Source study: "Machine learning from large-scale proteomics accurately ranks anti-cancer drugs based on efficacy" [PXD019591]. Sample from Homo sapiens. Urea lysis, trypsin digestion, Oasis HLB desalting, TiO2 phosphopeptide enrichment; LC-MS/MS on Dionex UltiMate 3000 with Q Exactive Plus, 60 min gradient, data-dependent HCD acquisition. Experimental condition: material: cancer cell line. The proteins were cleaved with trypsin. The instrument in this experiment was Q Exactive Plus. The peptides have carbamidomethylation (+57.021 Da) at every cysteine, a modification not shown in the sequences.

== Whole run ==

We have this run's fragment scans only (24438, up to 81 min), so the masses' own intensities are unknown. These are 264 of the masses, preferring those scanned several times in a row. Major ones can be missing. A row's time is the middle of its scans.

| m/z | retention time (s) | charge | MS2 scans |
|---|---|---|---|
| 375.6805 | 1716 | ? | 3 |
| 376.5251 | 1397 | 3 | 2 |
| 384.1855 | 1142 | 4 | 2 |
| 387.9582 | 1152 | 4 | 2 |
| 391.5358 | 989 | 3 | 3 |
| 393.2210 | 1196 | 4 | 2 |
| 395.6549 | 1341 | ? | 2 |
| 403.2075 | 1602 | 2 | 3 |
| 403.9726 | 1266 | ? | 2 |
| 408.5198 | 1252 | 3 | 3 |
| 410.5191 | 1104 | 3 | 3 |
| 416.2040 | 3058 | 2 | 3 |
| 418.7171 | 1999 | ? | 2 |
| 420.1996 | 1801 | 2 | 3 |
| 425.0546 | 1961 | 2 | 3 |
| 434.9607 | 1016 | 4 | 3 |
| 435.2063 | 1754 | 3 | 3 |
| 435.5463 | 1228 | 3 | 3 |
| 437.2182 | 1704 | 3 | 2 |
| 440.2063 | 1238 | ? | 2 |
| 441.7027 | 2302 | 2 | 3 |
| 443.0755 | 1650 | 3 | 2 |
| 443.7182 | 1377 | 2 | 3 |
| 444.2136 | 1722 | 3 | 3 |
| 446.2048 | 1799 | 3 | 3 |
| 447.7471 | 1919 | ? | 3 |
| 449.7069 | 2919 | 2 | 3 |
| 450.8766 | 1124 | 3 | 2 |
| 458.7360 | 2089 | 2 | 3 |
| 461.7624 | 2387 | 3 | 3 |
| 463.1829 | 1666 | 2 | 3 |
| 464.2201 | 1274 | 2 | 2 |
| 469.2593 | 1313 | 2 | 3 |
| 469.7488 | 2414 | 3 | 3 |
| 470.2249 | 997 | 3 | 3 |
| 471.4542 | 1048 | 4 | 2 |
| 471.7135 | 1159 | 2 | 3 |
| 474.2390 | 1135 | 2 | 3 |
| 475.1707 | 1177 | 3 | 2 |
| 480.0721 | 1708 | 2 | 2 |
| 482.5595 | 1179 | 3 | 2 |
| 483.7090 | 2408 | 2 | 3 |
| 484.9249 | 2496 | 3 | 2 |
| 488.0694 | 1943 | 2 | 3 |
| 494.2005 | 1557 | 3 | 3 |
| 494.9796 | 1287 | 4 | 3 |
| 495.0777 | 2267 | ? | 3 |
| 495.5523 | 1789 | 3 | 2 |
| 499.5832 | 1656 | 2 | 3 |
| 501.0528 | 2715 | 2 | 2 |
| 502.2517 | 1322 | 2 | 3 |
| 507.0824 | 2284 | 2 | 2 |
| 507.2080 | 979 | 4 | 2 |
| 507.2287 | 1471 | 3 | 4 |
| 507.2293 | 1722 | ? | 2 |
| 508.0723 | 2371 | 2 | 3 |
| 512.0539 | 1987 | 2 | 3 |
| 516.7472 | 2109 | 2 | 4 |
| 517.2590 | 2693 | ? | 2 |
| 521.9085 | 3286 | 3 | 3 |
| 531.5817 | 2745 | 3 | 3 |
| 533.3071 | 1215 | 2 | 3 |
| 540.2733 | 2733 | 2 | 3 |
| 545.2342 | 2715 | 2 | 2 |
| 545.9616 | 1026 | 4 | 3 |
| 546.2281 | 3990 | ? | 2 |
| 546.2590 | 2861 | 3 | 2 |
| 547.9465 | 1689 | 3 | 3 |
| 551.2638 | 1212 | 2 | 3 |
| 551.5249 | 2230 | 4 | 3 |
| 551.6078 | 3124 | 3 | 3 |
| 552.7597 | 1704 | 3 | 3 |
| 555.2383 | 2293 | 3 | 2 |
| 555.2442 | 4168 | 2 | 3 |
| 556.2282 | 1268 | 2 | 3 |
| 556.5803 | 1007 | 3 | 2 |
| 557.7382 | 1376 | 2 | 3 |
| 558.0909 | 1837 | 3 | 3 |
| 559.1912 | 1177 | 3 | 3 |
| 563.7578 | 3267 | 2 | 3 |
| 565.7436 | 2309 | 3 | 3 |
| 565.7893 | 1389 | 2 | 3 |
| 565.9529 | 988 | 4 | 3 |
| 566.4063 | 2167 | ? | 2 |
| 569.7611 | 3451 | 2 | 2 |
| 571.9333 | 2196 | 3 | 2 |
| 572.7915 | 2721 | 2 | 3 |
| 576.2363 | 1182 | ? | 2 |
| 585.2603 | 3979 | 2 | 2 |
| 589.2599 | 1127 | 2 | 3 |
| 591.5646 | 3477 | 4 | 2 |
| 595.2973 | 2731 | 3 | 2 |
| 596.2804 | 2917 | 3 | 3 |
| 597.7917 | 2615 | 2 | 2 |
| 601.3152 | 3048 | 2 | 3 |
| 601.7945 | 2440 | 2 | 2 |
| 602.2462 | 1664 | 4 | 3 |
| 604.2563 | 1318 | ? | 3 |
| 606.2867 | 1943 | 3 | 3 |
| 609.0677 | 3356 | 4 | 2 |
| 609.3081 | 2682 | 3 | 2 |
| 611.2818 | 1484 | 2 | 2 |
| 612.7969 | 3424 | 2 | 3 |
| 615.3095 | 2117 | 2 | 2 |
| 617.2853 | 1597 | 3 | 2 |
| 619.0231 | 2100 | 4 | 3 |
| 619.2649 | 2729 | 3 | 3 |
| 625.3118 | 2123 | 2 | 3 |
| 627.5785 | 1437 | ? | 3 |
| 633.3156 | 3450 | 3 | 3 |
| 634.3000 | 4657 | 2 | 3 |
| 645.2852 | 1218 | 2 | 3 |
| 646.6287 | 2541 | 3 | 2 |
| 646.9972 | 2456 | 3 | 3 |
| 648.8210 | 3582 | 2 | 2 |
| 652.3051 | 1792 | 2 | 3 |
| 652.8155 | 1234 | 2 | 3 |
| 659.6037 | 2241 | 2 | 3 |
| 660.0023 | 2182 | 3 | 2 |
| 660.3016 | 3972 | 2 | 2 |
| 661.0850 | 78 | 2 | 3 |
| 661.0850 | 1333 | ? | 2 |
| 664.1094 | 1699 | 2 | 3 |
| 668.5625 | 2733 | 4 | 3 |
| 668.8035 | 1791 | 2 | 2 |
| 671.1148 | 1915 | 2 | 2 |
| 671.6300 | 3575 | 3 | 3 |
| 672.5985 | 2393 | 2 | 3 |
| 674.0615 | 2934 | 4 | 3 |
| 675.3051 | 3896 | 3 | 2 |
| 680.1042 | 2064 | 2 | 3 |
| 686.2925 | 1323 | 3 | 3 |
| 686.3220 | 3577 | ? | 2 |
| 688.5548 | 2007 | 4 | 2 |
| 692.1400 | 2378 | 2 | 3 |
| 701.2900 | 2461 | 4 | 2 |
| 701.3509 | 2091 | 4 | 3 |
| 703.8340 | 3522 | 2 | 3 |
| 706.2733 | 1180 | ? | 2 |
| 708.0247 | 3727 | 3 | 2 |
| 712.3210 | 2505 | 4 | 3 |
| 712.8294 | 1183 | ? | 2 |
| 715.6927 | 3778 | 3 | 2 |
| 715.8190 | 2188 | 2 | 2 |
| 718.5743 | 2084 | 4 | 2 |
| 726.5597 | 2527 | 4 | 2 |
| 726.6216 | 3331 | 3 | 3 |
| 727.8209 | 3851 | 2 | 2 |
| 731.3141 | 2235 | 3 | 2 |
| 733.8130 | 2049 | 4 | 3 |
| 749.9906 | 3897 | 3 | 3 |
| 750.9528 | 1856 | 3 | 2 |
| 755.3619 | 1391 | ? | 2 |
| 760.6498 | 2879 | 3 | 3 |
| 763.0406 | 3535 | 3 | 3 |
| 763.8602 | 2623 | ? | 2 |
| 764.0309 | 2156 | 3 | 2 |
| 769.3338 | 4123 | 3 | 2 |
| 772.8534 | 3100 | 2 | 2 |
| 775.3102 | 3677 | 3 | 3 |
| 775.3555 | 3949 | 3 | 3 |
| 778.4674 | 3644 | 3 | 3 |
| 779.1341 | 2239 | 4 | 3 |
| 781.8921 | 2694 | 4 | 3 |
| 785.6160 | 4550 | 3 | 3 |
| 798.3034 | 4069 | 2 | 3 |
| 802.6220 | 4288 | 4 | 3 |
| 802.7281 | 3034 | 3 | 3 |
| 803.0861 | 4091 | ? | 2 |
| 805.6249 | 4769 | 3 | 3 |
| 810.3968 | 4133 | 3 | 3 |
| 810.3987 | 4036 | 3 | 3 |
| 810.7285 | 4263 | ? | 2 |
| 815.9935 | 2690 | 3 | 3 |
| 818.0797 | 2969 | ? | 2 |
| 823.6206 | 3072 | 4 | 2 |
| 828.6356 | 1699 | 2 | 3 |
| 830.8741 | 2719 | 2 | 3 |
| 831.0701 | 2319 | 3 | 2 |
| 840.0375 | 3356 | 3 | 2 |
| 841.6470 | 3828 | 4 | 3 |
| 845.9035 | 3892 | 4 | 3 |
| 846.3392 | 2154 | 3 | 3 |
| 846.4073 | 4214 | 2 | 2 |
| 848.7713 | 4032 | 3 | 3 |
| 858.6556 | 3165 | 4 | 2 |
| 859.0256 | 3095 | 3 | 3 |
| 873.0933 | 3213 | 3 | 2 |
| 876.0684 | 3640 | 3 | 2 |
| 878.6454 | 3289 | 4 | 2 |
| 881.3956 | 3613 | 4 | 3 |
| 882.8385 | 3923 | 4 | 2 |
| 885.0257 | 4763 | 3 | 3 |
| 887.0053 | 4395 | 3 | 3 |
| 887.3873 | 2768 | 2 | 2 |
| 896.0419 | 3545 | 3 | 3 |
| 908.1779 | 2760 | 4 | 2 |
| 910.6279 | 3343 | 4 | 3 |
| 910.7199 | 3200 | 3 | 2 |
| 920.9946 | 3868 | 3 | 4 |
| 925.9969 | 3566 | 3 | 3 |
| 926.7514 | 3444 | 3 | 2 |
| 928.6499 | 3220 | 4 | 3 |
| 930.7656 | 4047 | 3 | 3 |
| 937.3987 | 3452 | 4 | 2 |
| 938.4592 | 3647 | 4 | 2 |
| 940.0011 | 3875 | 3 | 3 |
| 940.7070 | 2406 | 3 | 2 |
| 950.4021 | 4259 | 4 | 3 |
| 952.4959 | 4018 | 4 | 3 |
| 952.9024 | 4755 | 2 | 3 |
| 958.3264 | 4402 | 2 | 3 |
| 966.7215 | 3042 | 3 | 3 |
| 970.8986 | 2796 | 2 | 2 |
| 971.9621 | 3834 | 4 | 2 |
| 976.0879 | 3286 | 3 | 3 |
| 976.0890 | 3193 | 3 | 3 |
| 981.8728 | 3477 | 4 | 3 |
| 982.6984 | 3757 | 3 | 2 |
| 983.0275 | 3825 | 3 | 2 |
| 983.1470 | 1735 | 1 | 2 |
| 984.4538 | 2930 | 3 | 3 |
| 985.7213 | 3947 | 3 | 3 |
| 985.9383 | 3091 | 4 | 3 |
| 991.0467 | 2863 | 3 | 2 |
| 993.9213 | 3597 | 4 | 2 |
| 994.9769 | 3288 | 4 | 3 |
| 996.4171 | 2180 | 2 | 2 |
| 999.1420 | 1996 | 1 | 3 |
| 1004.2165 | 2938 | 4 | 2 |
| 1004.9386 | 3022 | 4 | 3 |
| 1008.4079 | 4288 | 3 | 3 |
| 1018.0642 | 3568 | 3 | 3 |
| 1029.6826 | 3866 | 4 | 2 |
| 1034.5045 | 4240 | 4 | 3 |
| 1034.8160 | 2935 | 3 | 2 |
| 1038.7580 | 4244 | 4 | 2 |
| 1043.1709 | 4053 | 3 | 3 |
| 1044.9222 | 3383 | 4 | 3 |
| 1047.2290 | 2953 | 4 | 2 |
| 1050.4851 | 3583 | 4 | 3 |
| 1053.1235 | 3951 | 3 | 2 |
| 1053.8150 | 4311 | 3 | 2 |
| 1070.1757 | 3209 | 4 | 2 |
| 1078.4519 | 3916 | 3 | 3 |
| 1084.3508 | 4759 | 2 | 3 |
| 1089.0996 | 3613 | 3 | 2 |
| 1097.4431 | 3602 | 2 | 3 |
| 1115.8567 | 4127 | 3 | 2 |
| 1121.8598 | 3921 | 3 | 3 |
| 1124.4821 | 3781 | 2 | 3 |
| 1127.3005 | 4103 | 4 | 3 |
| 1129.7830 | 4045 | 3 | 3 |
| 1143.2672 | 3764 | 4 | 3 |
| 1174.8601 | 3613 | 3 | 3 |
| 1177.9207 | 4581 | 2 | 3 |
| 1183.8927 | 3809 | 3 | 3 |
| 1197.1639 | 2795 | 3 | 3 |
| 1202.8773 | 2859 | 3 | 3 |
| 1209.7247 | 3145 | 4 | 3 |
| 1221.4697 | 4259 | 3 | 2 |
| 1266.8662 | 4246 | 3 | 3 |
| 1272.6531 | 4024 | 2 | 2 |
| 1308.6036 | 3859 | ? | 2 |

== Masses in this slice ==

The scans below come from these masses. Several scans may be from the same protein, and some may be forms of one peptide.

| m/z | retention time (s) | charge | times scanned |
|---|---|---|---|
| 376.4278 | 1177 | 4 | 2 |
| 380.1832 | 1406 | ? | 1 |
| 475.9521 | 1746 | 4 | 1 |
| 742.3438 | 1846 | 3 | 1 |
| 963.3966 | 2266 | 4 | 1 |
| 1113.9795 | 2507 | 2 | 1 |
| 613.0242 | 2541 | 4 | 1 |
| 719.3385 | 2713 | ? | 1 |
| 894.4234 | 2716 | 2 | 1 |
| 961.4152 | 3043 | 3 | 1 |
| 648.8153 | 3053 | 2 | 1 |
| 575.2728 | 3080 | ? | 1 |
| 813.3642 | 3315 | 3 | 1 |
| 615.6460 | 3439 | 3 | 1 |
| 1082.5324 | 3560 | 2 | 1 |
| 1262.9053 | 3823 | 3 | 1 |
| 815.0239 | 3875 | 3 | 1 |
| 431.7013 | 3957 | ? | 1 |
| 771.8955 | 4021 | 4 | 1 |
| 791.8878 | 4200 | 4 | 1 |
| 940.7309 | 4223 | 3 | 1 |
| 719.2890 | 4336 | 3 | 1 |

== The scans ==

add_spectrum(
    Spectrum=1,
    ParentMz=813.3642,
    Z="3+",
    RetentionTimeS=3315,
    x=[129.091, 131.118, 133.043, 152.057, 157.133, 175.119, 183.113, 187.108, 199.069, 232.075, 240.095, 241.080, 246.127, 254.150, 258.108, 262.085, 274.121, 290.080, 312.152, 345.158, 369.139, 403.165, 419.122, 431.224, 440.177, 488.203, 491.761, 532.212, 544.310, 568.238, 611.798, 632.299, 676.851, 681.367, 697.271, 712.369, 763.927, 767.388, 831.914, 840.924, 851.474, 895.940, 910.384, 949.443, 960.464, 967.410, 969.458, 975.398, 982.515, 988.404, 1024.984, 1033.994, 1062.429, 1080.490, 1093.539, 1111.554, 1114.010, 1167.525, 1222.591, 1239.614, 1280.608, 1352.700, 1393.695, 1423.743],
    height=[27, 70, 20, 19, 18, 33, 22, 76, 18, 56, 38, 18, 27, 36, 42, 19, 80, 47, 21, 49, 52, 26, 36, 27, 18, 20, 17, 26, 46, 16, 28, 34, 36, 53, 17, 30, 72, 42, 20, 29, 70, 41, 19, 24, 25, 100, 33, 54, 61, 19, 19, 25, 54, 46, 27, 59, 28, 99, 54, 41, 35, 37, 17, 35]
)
Annotation:
imm(C(cam)): 133.043
a2: 246.127
b2: 274.121
b3: 403.165
int(CEE): 419.122
y4-H3PO4: 431.224
y9-H3PO4²⁺: 491.761
b4: 532.212
y5-H3PO4: 544.310
y12-H3PO4²⁺: 676.851
y6-H3PO4: 681.367
y13-H3PO4²⁺: 712.369
y15-H3PO4²⁺: 840.924
y8-H3PO4: 851.474
y8: 949.443
y9-H3PO4: 982.515
b8: 988.404
y18-H3PO4²⁺: 1033.994
y9: 1080.490
y10-H3PO4: 1111.554
y19-H3PO4²⁺: 1114.010
y11-H3PO4: 1239.614
y12-H3PO4: 1352.700
y13-H3PO4: 1423.743
Matches:
1. ICEEQEQALQEMGLHLSQS(ph)K [likely]
2. ICEEQEQALQEMGLHLS(ph)QSK [long shot]
Same sequence; the site is what is uncertain.
From: RUN and FYVE domain-containing protein 1 (RUFY1, Q96T51)

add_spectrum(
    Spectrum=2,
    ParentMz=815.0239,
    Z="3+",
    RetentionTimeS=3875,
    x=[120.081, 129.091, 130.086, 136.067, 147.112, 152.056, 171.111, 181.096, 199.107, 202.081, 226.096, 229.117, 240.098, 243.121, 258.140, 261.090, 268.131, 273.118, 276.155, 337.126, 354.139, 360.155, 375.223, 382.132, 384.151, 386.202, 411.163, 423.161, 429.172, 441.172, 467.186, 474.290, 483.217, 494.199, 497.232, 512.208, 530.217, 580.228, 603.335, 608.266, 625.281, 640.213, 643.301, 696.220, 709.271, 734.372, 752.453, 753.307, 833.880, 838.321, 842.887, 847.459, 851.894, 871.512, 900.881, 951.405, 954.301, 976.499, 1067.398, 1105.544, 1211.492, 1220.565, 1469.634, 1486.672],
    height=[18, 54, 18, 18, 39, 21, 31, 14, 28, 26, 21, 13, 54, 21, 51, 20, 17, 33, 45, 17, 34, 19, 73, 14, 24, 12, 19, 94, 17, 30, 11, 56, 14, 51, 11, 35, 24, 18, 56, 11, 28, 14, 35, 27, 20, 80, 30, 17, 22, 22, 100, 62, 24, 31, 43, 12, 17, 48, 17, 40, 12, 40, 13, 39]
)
Annotation:
y1-NH3: 130.086
y1: 147.112
int(PT-CO): 171.111
int(PT-H2O): 181.096
int(PT): 199.107
int(NS): 202.081
int(EV): 229.117
b2-H2O: 240.098
y2-H2O: 258.140
int(ME): 261.090
int(NSA): 273.118
y2: 276.155
b3-H2O: 354.139
int(MEV): 360.155
y3: 375.223
int(NSAL): 386.202
b4-H2O: 441.172
y4: 474.290
b5-H2O: 512.208
b5: 530.217
y5: 603.335
b6: 643.301
int(PTS(ph)SQD): 696.220
y6: 734.372
y7: 847.459
y15-H3PO4²⁺: 851.894
y15²⁺: 900.881
y8: 976.499
y9: 1105.544
y10: 1220.565
Matches:
1. EQNSALPTS(ph)SQDEELMEVVEK [toss-up]
2. EQNSALPTSS(ph)QDEELMEVVEK [long shot]
3. EQNSALPT(ph)SSQDEELMEVVEK [long shot]
Same sequence; the site is what is uncertain.
From: Serine/arginine repetitive matrix protein 2 (SRRM2, Q9UQ35)

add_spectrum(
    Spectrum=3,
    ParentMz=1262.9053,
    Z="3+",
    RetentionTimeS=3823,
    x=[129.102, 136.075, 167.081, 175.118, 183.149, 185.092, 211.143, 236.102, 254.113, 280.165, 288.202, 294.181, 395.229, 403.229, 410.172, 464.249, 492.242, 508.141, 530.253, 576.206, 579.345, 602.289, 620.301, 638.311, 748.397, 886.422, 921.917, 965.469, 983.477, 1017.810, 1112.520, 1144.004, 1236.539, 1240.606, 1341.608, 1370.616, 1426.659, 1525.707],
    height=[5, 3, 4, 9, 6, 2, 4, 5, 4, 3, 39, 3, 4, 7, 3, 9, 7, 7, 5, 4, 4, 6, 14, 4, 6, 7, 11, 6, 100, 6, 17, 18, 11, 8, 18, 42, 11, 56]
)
Annotation:
int(PS-H2O): 167.081
y1: 175.118
int(PL-CO): 183.149
int(PS): 185.092
int(PL): 211.143
y2: 288.202
int(PSPL): 395.229
y3: 403.229
y9²⁺: 492.242
b5-H2O: 508.141
int(PLPTLG): 579.345
b7-H3PO4: 638.311
y8: 886.422
y17²⁺: 921.917
y9-H2O: 965.469
y9: 983.477
y10: 1112.520
y22²⁺: 1144.004
y11: 1240.606
y26²⁺: 1370.616
Matches:
1. SSS(ph)PSPLPTLGPLWGTNGDGDETAEKEPPAAEDDIR [toss-up]
2. SSSPS(ph)PLPTLGPLWGTNGDGDETAEKEPPAAEDDIR [long shot]
3. SS(ph)SPSPLPTLGPLWGTNGDGDETAEKEPPAAEDDIR [long shot]
4. S(ph)SSPSPLPTLGPLWGTNGDGDETAEKEPPAAEDDIR [long shot]
Same sequence; the site is what is uncertain.
From: GRB10-interacting GYF protein 1 (GIGYF1, O75420)

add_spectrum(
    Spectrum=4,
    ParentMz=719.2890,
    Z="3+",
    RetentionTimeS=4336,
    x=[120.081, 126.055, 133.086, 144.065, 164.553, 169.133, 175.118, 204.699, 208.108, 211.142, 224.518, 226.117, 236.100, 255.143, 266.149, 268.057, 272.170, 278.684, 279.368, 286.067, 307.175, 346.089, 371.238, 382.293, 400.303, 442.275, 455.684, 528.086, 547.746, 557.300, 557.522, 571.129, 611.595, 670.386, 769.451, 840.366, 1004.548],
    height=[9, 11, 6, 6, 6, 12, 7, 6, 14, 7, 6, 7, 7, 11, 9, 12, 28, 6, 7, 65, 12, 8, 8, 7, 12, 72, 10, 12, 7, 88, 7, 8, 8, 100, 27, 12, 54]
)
Annotation:
y1: 175.118
y2-NH3: 255.143
y2: 272.170
y3: 371.238
y4: 442.275
y5: 557.300
y6: 670.386
y7: 769.451
Matches:
1. AGMSSNQS(ph)IS(ph)S(ph)PVLDAVPR [long shot]
2. AGMS(ph)SNQSIS(ph)S(ph)PVLDAVPR [long shot]
3. AGMSS(ph)NQSIS(ph)S(ph)PVLDAVPR [long shot]
4. AGMS(ph)SNQS(ph)ISS(ph)PVLDAVPR [long shot]
Same sequence; the site is what is uncertain.
From: Serine/arginine repetitive matrix protein 2 (SRRM2, Q9UQ35), if the peptide is right

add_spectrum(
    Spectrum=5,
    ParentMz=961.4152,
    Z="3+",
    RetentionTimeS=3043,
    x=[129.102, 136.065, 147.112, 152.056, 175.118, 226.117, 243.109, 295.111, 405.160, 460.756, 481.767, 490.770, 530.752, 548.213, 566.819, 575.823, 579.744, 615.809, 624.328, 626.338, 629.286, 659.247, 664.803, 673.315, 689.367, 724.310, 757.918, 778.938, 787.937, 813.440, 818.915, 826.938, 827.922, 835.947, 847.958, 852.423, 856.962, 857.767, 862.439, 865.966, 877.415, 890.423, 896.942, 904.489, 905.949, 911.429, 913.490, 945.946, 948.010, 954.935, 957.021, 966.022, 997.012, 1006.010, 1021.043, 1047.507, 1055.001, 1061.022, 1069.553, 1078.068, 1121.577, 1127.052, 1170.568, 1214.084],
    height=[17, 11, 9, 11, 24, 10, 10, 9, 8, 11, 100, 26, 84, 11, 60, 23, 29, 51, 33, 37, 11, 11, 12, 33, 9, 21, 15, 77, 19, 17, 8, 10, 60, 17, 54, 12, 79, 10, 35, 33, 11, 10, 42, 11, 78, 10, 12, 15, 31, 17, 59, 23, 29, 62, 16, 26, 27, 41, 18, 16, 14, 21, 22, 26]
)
Annotation:
y1: 175.118
y8-H3PO4²⁺: 530.752
b6: 548.213
y8²⁺: 579.744
y10-H3PO4²⁺: 615.809
y5-H3PO4: 626.338
y9²⁺: 629.286
b7-NH3: 659.247
y10²⁺: 664.803
y11-H3PO4²⁺: 673.315
y5: 724.310
y14-H3PO4²⁺: 827.922
y15-H3PO4²⁺: 911.429
y16-H3PO4²⁺: 954.935
y18-H3PO4²⁺: 1055.001
Matches:
1. AGMSSNQSISS(ph)PVLDAVPRT(ph)PS(ph)RER [very likely]
2. AGMSSNQSIS(ph)SPVLDAVPRT(ph)PS(ph)RER [long shot]
Same sequence; the site is what is uncertain.
From: Serine/arginine repetitive matrix protein 2 (SRRM2, Q9UQ35)

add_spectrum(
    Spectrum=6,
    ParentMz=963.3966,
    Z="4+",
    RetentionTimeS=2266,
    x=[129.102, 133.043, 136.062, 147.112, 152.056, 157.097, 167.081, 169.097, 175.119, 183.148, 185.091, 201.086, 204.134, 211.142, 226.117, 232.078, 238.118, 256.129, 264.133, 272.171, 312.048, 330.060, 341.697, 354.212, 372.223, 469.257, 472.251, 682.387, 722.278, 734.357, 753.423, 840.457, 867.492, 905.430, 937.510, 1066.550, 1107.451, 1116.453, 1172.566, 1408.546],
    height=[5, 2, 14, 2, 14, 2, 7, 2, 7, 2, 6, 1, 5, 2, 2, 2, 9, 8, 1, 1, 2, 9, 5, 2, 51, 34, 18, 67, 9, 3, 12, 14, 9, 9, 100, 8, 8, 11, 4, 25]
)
Annotation:
imm(C(cam)): 133.043
int(PS-CO): 157.097
int(PS-H2O): 167.081
int(PA): 169.097
y1: 175.119
int(PL-CO): 183.148
int(PS): 185.091
int(AE): 201.086
int(PL): 211.142
int(APS-H2O): 238.118
int(APS): 256.129
y6²⁺: 341.697
y9²⁺: 469.257
y4: 472.251
y6: 682.387
b7: 722.278
y7: 753.423
y8: 840.457
y9: 937.510
y10: 1066.550
b26-H3PO4²⁺: 1408.546
Matches:
1. GDNPNSHPEPAPSCEREPS(ph)GDENCAEPSAPLPAER [toss-up]
2. GDNPNSHPEPAPS(ph)CEREPSGDENCAEPSAPLPAER [toss-up]
Same sequence; the site is what is uncertain.
From: Chromodomain-helicase-DNA-binding protein 6 (CHD6, Q8TD26)

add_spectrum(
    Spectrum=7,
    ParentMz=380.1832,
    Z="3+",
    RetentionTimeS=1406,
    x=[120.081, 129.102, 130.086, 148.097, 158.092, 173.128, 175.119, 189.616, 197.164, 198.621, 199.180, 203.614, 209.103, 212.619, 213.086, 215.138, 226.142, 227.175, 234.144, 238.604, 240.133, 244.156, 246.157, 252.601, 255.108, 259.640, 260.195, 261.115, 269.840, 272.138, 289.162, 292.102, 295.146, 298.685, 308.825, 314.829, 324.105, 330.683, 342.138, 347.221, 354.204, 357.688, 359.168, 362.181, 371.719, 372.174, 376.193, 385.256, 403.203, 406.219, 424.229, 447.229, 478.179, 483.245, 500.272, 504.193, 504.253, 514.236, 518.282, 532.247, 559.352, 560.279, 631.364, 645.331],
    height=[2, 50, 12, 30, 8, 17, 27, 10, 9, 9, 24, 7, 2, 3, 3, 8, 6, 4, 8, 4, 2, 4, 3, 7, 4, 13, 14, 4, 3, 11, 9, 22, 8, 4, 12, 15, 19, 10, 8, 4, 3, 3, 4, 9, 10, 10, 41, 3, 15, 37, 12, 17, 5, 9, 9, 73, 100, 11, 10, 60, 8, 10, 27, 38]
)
Annotation:
y1-NH3: 158.092
y1: 175.119
b4-H3PO4²⁺: 212.619
y7³⁺: 240.133
b4-H2O²⁺: 252.601
y2-NH3: 272.138
y2: 289.162
b2: 324.105
y3-NH3: 359.168
y3: 376.193
b4-H3PO4: 424.229
y4: 447.229
b4-H2O: 504.193
y5: 504.253
Matches:
1. RS(ph)PTLGASNR [very likely]
From: Myeloperoxidase (MPO, P05164)

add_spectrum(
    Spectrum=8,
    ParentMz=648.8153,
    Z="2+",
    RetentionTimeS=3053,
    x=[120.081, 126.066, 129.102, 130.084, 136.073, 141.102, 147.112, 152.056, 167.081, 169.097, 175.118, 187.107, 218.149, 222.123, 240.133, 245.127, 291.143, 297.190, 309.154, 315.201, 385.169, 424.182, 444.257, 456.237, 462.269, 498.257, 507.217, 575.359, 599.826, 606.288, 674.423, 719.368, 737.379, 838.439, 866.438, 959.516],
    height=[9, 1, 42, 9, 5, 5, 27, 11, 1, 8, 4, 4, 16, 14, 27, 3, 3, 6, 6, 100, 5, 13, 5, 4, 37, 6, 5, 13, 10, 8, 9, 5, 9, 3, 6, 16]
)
Annotation:
imm(F): 120.081
y1-H2O: 129.102
y1-NH3: 130.084
int(PA-CO): 141.102
y1: 147.112
int(PA): 169.097
y2: 218.149
b2-H2O: 222.123
b2: 240.133
int(FP): 245.127
y3-H2O: 297.190
b3-H3PO4: 309.154
y3: 315.201
b4-H3PO4: 424.182
y4-H2O: 444.257
y4: 462.269
precursor-H3PO4²⁺: 599.826
y6: 674.423
b7-H3PO4: 737.379
y9-H3PO4: 959.516
Matches:
1. (pyro)-QKS(ph)DTVLFPAK [very likely]
From: Protein DBF4 homolog A (DBF4, Q9UBU7)

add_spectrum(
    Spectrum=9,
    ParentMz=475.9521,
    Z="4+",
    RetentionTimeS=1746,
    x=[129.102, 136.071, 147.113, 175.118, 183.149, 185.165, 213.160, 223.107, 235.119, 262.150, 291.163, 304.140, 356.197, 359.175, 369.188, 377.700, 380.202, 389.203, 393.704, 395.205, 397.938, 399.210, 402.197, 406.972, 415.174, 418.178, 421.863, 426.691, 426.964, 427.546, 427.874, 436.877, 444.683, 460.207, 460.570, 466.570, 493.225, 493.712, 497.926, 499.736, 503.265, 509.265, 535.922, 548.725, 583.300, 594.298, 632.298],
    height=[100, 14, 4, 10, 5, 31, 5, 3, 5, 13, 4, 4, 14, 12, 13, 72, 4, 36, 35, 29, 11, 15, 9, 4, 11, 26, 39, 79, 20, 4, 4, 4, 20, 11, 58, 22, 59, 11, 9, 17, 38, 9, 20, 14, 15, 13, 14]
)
Annotation: none made
Matches: none found

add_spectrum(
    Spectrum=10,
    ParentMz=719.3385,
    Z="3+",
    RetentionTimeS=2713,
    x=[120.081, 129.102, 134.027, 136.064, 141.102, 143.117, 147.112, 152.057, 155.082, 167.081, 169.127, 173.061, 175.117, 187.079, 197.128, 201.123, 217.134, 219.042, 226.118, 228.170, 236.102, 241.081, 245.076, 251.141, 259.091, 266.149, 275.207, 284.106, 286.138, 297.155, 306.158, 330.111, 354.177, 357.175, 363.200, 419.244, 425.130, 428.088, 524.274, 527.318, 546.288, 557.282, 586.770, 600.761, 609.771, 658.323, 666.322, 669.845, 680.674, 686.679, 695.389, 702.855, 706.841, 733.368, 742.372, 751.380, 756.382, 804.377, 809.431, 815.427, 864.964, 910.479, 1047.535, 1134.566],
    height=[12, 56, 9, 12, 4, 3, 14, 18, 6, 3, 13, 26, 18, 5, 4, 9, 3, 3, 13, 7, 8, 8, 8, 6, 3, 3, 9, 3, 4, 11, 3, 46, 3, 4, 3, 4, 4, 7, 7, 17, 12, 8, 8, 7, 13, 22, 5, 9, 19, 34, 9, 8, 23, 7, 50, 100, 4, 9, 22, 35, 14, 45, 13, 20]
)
Annotation:
y1: 175.117
int(VK): 228.170
int(PAQ): 297.155
y2: 306.158
b3-H3PO4: 330.111
y3: 419.244
b3: 428.088
y8²⁺: 524.274
b5-H3PO4: 557.282
y11-H2O²⁺: 658.323
precursor-H3PO4³⁺: 686.679
y5: 695.389
y12²⁺: 702.855
y13-H2O²⁺: 742.372
y13²⁺: 751.380
y6: 809.431
y14²⁺: 815.427
y15²⁺: 864.964
y7: 910.479
y8: 1047.535
y9: 1134.566
Matches:
1. S(ph)MEVKPAQASHTNYLLMR [near certain]
From: General transcription factor 3C polypeptide 1 (GTF3C1, Q12789)

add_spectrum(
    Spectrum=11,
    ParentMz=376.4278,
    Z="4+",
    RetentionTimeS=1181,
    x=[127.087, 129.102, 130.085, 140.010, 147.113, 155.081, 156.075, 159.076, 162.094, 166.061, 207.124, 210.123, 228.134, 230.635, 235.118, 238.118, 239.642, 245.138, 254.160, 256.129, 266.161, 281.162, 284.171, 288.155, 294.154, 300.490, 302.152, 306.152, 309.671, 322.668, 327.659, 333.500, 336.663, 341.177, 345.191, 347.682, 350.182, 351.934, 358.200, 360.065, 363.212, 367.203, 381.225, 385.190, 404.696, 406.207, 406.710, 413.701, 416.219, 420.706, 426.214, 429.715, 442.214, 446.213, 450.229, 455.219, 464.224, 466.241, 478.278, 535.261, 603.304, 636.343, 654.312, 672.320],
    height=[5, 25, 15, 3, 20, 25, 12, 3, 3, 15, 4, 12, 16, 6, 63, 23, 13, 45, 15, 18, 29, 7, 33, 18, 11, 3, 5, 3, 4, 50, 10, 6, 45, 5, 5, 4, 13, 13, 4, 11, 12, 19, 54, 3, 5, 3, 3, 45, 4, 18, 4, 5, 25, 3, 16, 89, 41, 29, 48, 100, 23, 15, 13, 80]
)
Annotation:
int(PG-CO): 127.087
y1-H2O: 129.102
y1-NH3: 130.085
a1: 140.010
y1: 147.113
int(PG): 155.081
int(GT): 159.076
b3-H3PO4²⁺: 162.094
int(HP-CO): 207.124
int(HP): 235.118
int(PGT-H2O): 238.118
y4²⁺: 239.642
y7³⁺: 245.138
int(PR): 254.160
int(PGT): 256.129
y2-H2O: 266.161
y5-H2O²⁺: 281.162
y2: 284.171
y6-H2O²⁺: 309.671
b6-H3PO4²⁺: 336.663
precursor-H3PO4⁴⁺: 351.934
y7-H2O²⁺: 358.200
y3-H2O: 363.212
y7²⁺: 367.203
y3: 381.225
b7-H3PO4²⁺: 385.190
b8-H3PO4²⁺: 413.701
b9-H3PO4²⁺: 464.224
int(PRPD): 466.241
y4: 478.278
b5-H3PO4: 535.261
int(PRPDH): 603.304
y6: 636.343
b6-H3PO4: 672.320
Matches:
1. S(ph)PRPDHPGTPPHK [near certain]
From: Wee1-like protein kinase (WEE1, P30291)

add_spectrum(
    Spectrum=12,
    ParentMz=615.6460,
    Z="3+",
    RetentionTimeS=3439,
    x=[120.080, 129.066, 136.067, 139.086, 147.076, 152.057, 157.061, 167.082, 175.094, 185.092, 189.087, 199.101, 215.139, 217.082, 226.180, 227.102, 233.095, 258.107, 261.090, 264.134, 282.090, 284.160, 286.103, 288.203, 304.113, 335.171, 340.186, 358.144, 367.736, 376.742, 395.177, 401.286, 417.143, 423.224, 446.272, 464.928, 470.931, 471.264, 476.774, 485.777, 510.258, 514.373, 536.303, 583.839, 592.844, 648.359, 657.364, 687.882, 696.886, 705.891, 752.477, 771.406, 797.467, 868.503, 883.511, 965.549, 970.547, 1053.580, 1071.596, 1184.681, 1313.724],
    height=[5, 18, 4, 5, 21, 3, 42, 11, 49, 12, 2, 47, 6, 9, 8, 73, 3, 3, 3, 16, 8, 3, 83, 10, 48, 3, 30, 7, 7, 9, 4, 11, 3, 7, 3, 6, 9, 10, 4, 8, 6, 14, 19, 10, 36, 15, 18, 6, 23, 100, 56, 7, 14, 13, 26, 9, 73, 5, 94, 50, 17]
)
Annotation:
a2: 147.076
b2-H2O: 157.061
int(TS): 189.087
int(LT): 215.139
int(SE): 217.082
int(PE): 227.102
int(EM-CO): 233.095
int(EM): 261.090
b3-H2O: 286.103
y2: 288.203
b3: 304.113
int(PEL): 340.186
int(EMP): 358.144
y6-H2O²⁺: 367.736
y6²⁺: 376.742
y3: 401.286
b4-H2O: 417.143
y8-H2O²⁺: 476.774
y8²⁺: 485.777
y4: 514.373
y9²⁺: 536.303
y10-H2O²⁺: 583.839
y10²⁺: 592.844
y11-H2O²⁺: 648.359
y11²⁺: 657.364
y12-H2O²⁺: 696.886
y12²⁺: 705.891
y6: 752.477
y13²⁺: 771.406
y7: 883.511
y8: 970.547
y9-H2O: 1053.580
y9: 1071.596
y10: 1184.681
y11: 1313.724
Matches:
1. SSEMPELTSMHTLLLR [near certain]
From: Myeloperoxidase (MPO, P05164)

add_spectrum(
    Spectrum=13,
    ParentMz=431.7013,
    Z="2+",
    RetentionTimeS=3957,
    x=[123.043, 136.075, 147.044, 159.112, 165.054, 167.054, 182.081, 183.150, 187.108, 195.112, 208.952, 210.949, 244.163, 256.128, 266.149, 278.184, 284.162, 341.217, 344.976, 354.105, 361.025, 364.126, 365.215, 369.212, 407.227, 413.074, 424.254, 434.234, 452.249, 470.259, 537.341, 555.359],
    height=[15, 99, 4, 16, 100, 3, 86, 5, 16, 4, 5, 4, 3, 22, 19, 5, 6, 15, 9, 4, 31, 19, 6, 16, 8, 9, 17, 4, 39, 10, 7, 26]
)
Annotation:
imm(Y): 136.075
a2: 159.112
y1: 182.081
b2: 187.108
b3-H3PO4: 256.128
b3: 354.105
b4-H3PO4: 369.212
b5-H3PO4: 470.259
Matches:
1. SVS(ph)LTIY [very likely]
2. S(ph)VSLTIY [long shot]
Same sequence; the site is what is uncertain.
From: Wee1-like protein kinase (WEE1, P30291)

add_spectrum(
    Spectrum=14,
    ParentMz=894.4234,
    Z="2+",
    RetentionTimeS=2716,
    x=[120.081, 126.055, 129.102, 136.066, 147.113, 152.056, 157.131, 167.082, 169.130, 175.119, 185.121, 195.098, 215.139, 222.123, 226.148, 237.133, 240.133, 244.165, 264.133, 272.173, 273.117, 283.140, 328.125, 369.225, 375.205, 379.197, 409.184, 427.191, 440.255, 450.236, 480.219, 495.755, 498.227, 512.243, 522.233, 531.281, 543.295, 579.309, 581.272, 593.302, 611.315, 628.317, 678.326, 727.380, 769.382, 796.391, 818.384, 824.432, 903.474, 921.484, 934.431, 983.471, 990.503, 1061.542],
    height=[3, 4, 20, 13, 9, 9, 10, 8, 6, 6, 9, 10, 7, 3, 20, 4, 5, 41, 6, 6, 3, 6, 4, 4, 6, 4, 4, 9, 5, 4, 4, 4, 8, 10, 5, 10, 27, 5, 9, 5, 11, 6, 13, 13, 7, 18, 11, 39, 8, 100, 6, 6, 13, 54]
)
Annotation:
y1-H2O: 129.102
y1: 147.113
a2: 157.131
y2: 244.165
y3: 375.205
int(PPPS): 379.197
int(PPSPA): 450.236
y10-H3PO4²⁺: 495.755
b7-H2O: 512.243
y11-H3PO4²⁺: 531.281
y5: 543.295
int(PPSPAM): 581.272
b8-H2O: 611.315
y7: 727.380
b10-H3PO4: 769.382
y8: 824.432
y9-H2O: 903.474
y9: 921.484
y10-H3PO4: 990.503
y11-H3PO4: 1061.542
Matches:
1. ALSGGGSVAS(ph)PPPSPAMPK [near certain]
From: GRB10-interacting GYF protein 1 (GIGYF1, O75420)

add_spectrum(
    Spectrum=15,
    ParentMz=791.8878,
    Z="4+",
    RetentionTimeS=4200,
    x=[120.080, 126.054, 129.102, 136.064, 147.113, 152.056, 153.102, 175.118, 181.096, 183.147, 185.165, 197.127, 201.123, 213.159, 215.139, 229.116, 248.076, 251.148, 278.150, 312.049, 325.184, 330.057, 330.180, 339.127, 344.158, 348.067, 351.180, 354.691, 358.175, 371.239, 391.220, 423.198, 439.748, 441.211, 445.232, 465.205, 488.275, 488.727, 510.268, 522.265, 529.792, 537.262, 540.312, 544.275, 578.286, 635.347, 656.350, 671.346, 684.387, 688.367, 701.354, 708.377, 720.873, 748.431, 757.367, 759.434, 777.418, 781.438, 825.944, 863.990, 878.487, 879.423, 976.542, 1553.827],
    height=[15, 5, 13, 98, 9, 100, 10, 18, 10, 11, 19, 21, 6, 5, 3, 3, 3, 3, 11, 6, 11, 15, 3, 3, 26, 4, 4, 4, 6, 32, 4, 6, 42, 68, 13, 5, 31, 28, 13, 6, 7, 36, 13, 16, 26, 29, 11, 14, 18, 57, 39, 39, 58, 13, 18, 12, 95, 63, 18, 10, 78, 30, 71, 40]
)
Annotation:
y1: 175.118
a2: 185.165
int(PV): 197.127
int(LD-CO): 201.123
b2: 213.159
int(LD): 229.116
int(HL): 251.148
int(PPY): 358.175
y3: 371.239
y7-H3PO4²⁺: 391.220
int(LGDH): 423.198
y8-H3PO4²⁺: 439.748
int(PTHE): 465.205
y9-H3PO4²⁺: 488.275
b5: 522.265
y9²⁺: 537.262
int(PTHEL): 578.286
b6: 635.347
b12²⁺: 656.350
y6-H3PO4: 684.387
b13²⁺: 720.873
b7: 748.431
y13-H3PO4²⁺: 757.367
b14²⁺: 777.418
y7-H3PO4: 781.438
b15²⁺: 825.944
y8-H3PO4: 878.487
b9: 976.542
b14: 1553.827
Matches:
1. VLGDHLLLDPTHELPPYT(ph)PPPMLS(ph)PVR [very likely]
2. VLGDHLLLDPTHELPPY(ph)TPPPMLS(ph)PVR [long shot]
Same sequence; the site is what is uncertain.
From: Transcriptional-regulating factor 1 (TRERF1, Q96PN7)

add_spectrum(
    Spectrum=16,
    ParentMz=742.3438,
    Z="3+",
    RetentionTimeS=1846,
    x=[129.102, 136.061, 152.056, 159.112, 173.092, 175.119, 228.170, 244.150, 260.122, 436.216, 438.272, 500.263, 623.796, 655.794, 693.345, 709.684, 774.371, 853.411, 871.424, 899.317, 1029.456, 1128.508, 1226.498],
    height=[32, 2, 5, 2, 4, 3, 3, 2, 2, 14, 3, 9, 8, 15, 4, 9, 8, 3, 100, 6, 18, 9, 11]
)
Annotation:
y1: 175.119
int(VK): 228.170
y8²⁺: 436.216
y9²⁺: 500.263
precursor-H3PO4³⁺: 709.684
y7: 774.371
y8-H2O: 853.411
y8: 871.424
b8: 899.317
b10-H3PO4: 1029.456
b11: 1226.498
Matches:
1. S(ph)RSGSSQELDVKPSASPQER [long shot]
2. SRSGS(ph)SQELDVKPSASPQER [long shot]
3. SRS(ph)GSSQELDVKPSASPQER [long shot]
4. SRSGSS(ph)QELDVKPSASPQER [long shot]
Same sequence; the site is what is uncertain.
From: Serine/arginine repetitive matrix protein 2 (SRRM2, Q9UQ35)

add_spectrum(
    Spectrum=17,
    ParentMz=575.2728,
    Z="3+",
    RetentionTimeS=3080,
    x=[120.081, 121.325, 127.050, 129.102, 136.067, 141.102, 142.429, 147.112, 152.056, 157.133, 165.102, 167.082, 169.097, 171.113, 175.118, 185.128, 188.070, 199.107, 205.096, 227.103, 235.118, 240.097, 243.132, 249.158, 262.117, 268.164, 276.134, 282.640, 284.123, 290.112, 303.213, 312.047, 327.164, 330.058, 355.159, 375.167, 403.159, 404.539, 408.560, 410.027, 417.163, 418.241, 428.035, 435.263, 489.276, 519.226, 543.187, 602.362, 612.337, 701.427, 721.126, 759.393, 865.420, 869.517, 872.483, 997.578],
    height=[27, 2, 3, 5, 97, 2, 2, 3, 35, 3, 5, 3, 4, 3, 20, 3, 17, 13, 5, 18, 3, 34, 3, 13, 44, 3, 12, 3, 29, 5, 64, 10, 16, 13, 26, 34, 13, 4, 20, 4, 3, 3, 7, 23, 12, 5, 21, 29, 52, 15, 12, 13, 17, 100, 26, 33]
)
Annotation:
int(AP-CO): 141.102
int(LA-CO): 157.133
int(AP): 169.097
int(AV): 171.113
y1: 175.118
int(LA): 185.128
int(PE-CO): 199.107
int(PE): 227.103
b3-H3PO4: 240.097
int(PAV): 268.164
int(PEG): 284.123
y2: 303.213
int(PEGA): 355.159
b4-H3PO4: 403.159
y3: 418.241
y8²⁺: 435.263
y4: 489.276
y5: 602.362
y12²⁺: 612.337
y6: 701.427
y8: 869.517
y10: 997.578
Matches:
1. (ac)-AGS(ph)YPEGAPAVLADKR [very likely]
From: tRNA N(3)-cytidine methyltransferase METTL2A (METTL2A, Q96IZ6)

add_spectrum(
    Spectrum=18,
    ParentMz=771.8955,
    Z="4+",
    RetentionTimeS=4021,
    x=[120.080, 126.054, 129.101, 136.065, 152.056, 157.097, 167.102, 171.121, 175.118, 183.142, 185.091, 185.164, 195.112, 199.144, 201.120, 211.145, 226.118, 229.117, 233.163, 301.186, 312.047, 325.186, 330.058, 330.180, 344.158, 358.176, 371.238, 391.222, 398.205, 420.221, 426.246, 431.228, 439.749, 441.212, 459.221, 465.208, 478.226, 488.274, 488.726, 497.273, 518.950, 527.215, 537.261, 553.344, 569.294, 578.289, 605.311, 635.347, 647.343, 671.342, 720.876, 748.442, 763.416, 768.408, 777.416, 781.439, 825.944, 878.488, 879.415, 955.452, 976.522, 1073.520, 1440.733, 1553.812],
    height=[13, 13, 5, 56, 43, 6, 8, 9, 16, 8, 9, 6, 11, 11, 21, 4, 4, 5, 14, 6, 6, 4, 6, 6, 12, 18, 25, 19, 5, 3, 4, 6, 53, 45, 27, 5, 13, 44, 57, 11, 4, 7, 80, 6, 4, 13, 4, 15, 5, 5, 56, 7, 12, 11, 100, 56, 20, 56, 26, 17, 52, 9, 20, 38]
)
Against scan 15, this peptide measures about 79.97 Da lighter. Shared peaks include that scan's b7, b13²⁺, b14, b14²⁺, b15²⁺, y1, y3 and y9²⁺.
Annotation:
y1: 175.118
a2: 185.164
int(PP): 195.112
int(LD-CO): 201.120
int(LP): 211.145
int(LD): 229.117
int(PPY): 358.176
y3: 371.238
y7-H3PO4²⁺: 391.222
y8-H3PO4²⁺: 439.749
int(PPYT): 459.221
int(PTHE): 465.208
y9-H3PO4²⁺: 488.274
y9²⁺: 537.261
y5-H3PO4: 553.344
int(PTHEL): 578.289
b6: 635.347
b12-H2O²⁺: 647.343
b18³⁺: 671.342
b13²⁺: 720.876
b7: 748.442
b21³⁺: 768.408
b14²⁺: 777.416
y7-H3PO4: 781.439
b15²⁺: 825.944
y8-H3PO4: 878.488
y7: 879.415
y9: 1073.520
b13: 1440.733
b14: 1553.812
Matches:
1. VLGDHLLLDPTHELPPYTPPPMLS(ph)PVR [very likely]
From: Transcriptional-regulating factor 1 (TRERF1, Q96PN7)

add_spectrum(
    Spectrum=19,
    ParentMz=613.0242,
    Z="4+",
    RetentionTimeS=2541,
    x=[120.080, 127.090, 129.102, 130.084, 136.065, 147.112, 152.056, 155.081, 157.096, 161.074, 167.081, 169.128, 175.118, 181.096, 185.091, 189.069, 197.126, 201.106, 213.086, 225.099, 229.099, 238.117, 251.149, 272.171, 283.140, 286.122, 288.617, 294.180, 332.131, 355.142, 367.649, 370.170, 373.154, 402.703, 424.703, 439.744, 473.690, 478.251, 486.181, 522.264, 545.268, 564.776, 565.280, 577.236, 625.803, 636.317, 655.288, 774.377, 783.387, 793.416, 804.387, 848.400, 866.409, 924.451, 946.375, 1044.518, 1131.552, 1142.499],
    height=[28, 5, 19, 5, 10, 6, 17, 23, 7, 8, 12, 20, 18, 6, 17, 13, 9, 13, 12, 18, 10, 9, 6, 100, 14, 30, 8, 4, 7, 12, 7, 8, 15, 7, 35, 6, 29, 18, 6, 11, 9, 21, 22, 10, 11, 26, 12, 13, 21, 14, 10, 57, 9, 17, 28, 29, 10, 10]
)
Annotation:
int(PG): 155.081
int(SP-CO): 157.096
int(GM-CO): 161.074
int(SP-H2O): 167.081
y1: 175.118
int(SP): 185.091
int(GM): 189.069
int(PV): 197.126
a2: 201.106
int(PD): 213.086
int(HS): 225.099
b2: 229.099
int(LH): 251.149
y2: 272.171
int(PAN): 283.140
b3: 286.122
y4²⁺: 288.617
int(PVP): 294.180
y5²⁺: 332.131
y6²⁺: 367.649
int(SPAN): 370.170
int(PGMS): 373.154
y8-H3PO4²⁺: 424.703
y8²⁺: 473.690
y4-H3PO4: 478.251
b5-H2O: 486.181
int(PSLHS): 522.264
y5-H3PO4: 565.280
y6-H3PO4: 636.317
y15-H3PO4²⁺: 783.387
y8-H3PO4: 848.400
y18-H3PO4²⁺: 924.451
y8: 946.375
y10-H3PO4: 1044.518
y11-H3PO4: 1131.552
y10: 1142.499
Matches:
1. MPGMSPANPSLHSPVPDASHS(ph)PR [near certain]
From: Mediator of RNA polymerase II transcription subunit 14 (MED14, O60244)

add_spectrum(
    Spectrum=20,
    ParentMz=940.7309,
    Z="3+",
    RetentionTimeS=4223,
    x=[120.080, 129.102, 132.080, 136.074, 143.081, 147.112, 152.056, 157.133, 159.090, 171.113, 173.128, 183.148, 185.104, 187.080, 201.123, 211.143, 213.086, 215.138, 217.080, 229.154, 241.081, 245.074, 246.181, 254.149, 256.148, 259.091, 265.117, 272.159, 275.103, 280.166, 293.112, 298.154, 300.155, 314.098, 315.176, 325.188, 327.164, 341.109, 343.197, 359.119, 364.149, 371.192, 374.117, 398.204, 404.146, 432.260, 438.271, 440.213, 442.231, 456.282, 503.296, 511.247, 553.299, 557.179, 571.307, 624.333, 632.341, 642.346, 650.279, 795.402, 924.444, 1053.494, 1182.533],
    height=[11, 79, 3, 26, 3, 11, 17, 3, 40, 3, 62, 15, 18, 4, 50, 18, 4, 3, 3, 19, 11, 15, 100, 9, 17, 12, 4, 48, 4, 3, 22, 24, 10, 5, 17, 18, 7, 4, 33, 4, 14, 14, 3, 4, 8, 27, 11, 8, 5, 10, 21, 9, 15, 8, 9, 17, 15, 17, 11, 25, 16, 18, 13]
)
Annotation:
imm(Y): 136.074
int(AA): 143.081
imm(W): 159.090
a2: 173.128
b2: 201.123
y2-NH3: 229.154
int(EE-H2O): 241.081
y2: 246.181
b3-H2O: 254.149
int(EE): 259.091
int(EY-CO): 265.117
b3: 272.159
int(EY-H2O): 275.103
int(EY): 293.112
int(ALD): 300.155
b4-H2O: 325.188
int(DEN-H2O): 341.109
b4: 343.197
int(DEN): 359.119
int(YEA): 364.149
int(AALD): 371.192
int(DEE): 374.117
y6²⁺: 398.204
y3: 432.260
b5-H2O: 438.271
b5: 456.282
y4: 503.296
b6-H2O: 553.299
b6: 571.307
b7-H2O: 624.333
y5: 632.341
b7: 642.346
y6: 795.402
y7: 924.444
y8: 1053.494
y9: 1182.533
Matches:
1. SLAALDALNT(ph)DDENDEEEYEAWKV [near certain]
From: Microfibrillar-associated protein 1 (MFAP1, P55081)

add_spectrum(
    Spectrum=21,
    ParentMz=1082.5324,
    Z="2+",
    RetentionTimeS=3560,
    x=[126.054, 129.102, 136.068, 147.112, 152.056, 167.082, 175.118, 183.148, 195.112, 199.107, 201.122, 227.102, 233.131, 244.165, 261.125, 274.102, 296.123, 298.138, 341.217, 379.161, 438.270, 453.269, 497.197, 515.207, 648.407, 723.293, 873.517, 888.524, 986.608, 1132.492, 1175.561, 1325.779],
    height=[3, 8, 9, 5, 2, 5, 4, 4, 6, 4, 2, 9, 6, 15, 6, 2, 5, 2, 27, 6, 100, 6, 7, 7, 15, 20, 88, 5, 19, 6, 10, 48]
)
Annotation: none made
Matches: no confident match

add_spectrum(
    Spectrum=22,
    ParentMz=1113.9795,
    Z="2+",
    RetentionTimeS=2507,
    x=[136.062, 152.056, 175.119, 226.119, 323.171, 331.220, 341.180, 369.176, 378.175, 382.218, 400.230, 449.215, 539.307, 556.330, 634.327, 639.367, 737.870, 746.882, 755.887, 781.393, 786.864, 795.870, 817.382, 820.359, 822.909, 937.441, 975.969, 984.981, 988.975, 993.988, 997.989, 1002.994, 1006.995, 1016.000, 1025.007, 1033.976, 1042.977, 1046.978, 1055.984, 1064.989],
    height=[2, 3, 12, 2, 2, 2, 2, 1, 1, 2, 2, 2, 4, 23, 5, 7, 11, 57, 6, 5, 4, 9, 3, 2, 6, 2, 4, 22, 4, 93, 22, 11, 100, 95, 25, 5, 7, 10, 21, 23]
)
Annotation:
y1: 175.119
y2: 331.220
a4: 341.180
b4: 369.176
int(PQR): 382.218
y4-NH3: 539.307
y4: 556.330
y11-H3PO4²⁺: 634.327
y5-H3PO4: 639.367
y13-H3PO4²⁺: 746.882
y13-H2O²⁺: 786.864
y13²⁺: 795.870
y16-H3PO4²⁺: 937.441
precursor-H3PO4²⁺: 1064.989
Matches:
1. (pyro)-QGSITS(ph)PQANEQSVT(ph)PQRR [likely]
2. (pyro)-QGSITS(ph)PQANEQS(ph)VTPQRR [long shot]
Same sequence; the site is what is uncertain.
From: Serine/arginine repetitive matrix protein 2 (SRRM2, Q9UQ35)

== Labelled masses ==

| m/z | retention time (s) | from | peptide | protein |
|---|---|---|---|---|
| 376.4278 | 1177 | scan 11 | S(ph)PRPDHPGTPPHK | WEE1 |
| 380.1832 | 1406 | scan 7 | RS(ph)PTLGASNR | MPO |
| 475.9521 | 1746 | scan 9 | unknown | - |
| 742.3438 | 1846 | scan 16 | S(ph)RSGSSQELDVKPSASPQER (site uncertain) | SRRM2 |
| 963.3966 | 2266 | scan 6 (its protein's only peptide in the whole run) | GDNPNSHPEPAPSCEREPS(ph)GDENCAEPSAPLPAER (site uncertain) | CHD6 (rests on one peptide) |
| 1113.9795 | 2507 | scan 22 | (pyro)-QGSITS(ph)PQANEQSVT(ph)PQRR (site uncertain) | SRRM2 |
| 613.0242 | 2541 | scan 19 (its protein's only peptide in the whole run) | MPGMSPANPSLHSPVPDASHS(ph)PR | MED14 (rests on one peptide) |
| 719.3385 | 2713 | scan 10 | S(ph)MEVKPAQASHTNYLLMR | GTF3C1 |
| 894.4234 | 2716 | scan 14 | ALSGGGSVAS(ph)PPPSPAMPK | GIGYF1 |
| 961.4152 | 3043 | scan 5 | AGMSSNQSISS(ph)PVLDAVPRT(ph)PS(ph)RER (site uncertain) | SRRM2 |
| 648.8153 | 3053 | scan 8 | (pyro)-QKS(ph)DTVLFPAK | DBF4 |
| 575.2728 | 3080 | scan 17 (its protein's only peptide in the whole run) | (ac)-AGS(ph)YPEGAPAVLADKR | METTL2A (rests on one peptide) |
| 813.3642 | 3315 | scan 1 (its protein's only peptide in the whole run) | ICEEQEQALQEMGLHLSQS(ph)K (site uncertain) | RUFY1 (rests on one peptide) |
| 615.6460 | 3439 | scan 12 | SSEMPELTSMHTLLLR | MPO |
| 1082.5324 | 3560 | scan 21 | unknown | - |
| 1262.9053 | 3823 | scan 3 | SSS(ph)PSPLPTLGPLWGTNGDGDETAEKEPPAAEDDIR (site uncertain) | GIGYF1 |
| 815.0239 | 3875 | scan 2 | EQNSALPTS(ph)SQDEELMEVVEK (site uncertain) | SRRM2 |
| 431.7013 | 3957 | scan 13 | SVS(ph)LTIY (site uncertain) | WEE1 |
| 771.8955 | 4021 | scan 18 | VLGDHLLLDPTHELPPYTPPPMLS(ph)PVR | TRERF1 |
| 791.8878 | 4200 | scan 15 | VLGDHLLLDPTHELPPYT(ph)PPPMLS(ph)PVR (site uncertain) | TRERF1 |
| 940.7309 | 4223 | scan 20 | SLAALDALNT(ph)DDENDEEEYEAWKV | MFAP1 |
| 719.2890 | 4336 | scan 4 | AGMSSNQS(ph)IS(ph)S(ph)PVLDAVPR (only a guess) | SRRM2, if the peptide is right |

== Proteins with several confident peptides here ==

- Scans 2, 5, 16 and 22: 4 peptides of Serine/arginine repetitive matrix protein 2 (SRRM2, Q9UQ35). These scans cover residues 852-870, 1224-1244, 1394-1418 and 1537-1556 of its 2752 residues. Scan 4 may belong here too.
- Scans 3 and 14: 2 peptides of GRB10-interacting GYF protein 1 (GIGYF1, O75420). These scans cover residues 15-33 and 366-401 of its 1035 residues.
- Scans 7 and 12: 2 peptides of Myeloperoxidase (MPO, P05164). These scans cover residues 184-193 and 406-421 of its 745 residues.
- Scans 11 and 13: 2 peptides of Wee1-like protein kinase (WEE1, P30291). These scans cover residues 165-177 and 640-646 of its 646 residues.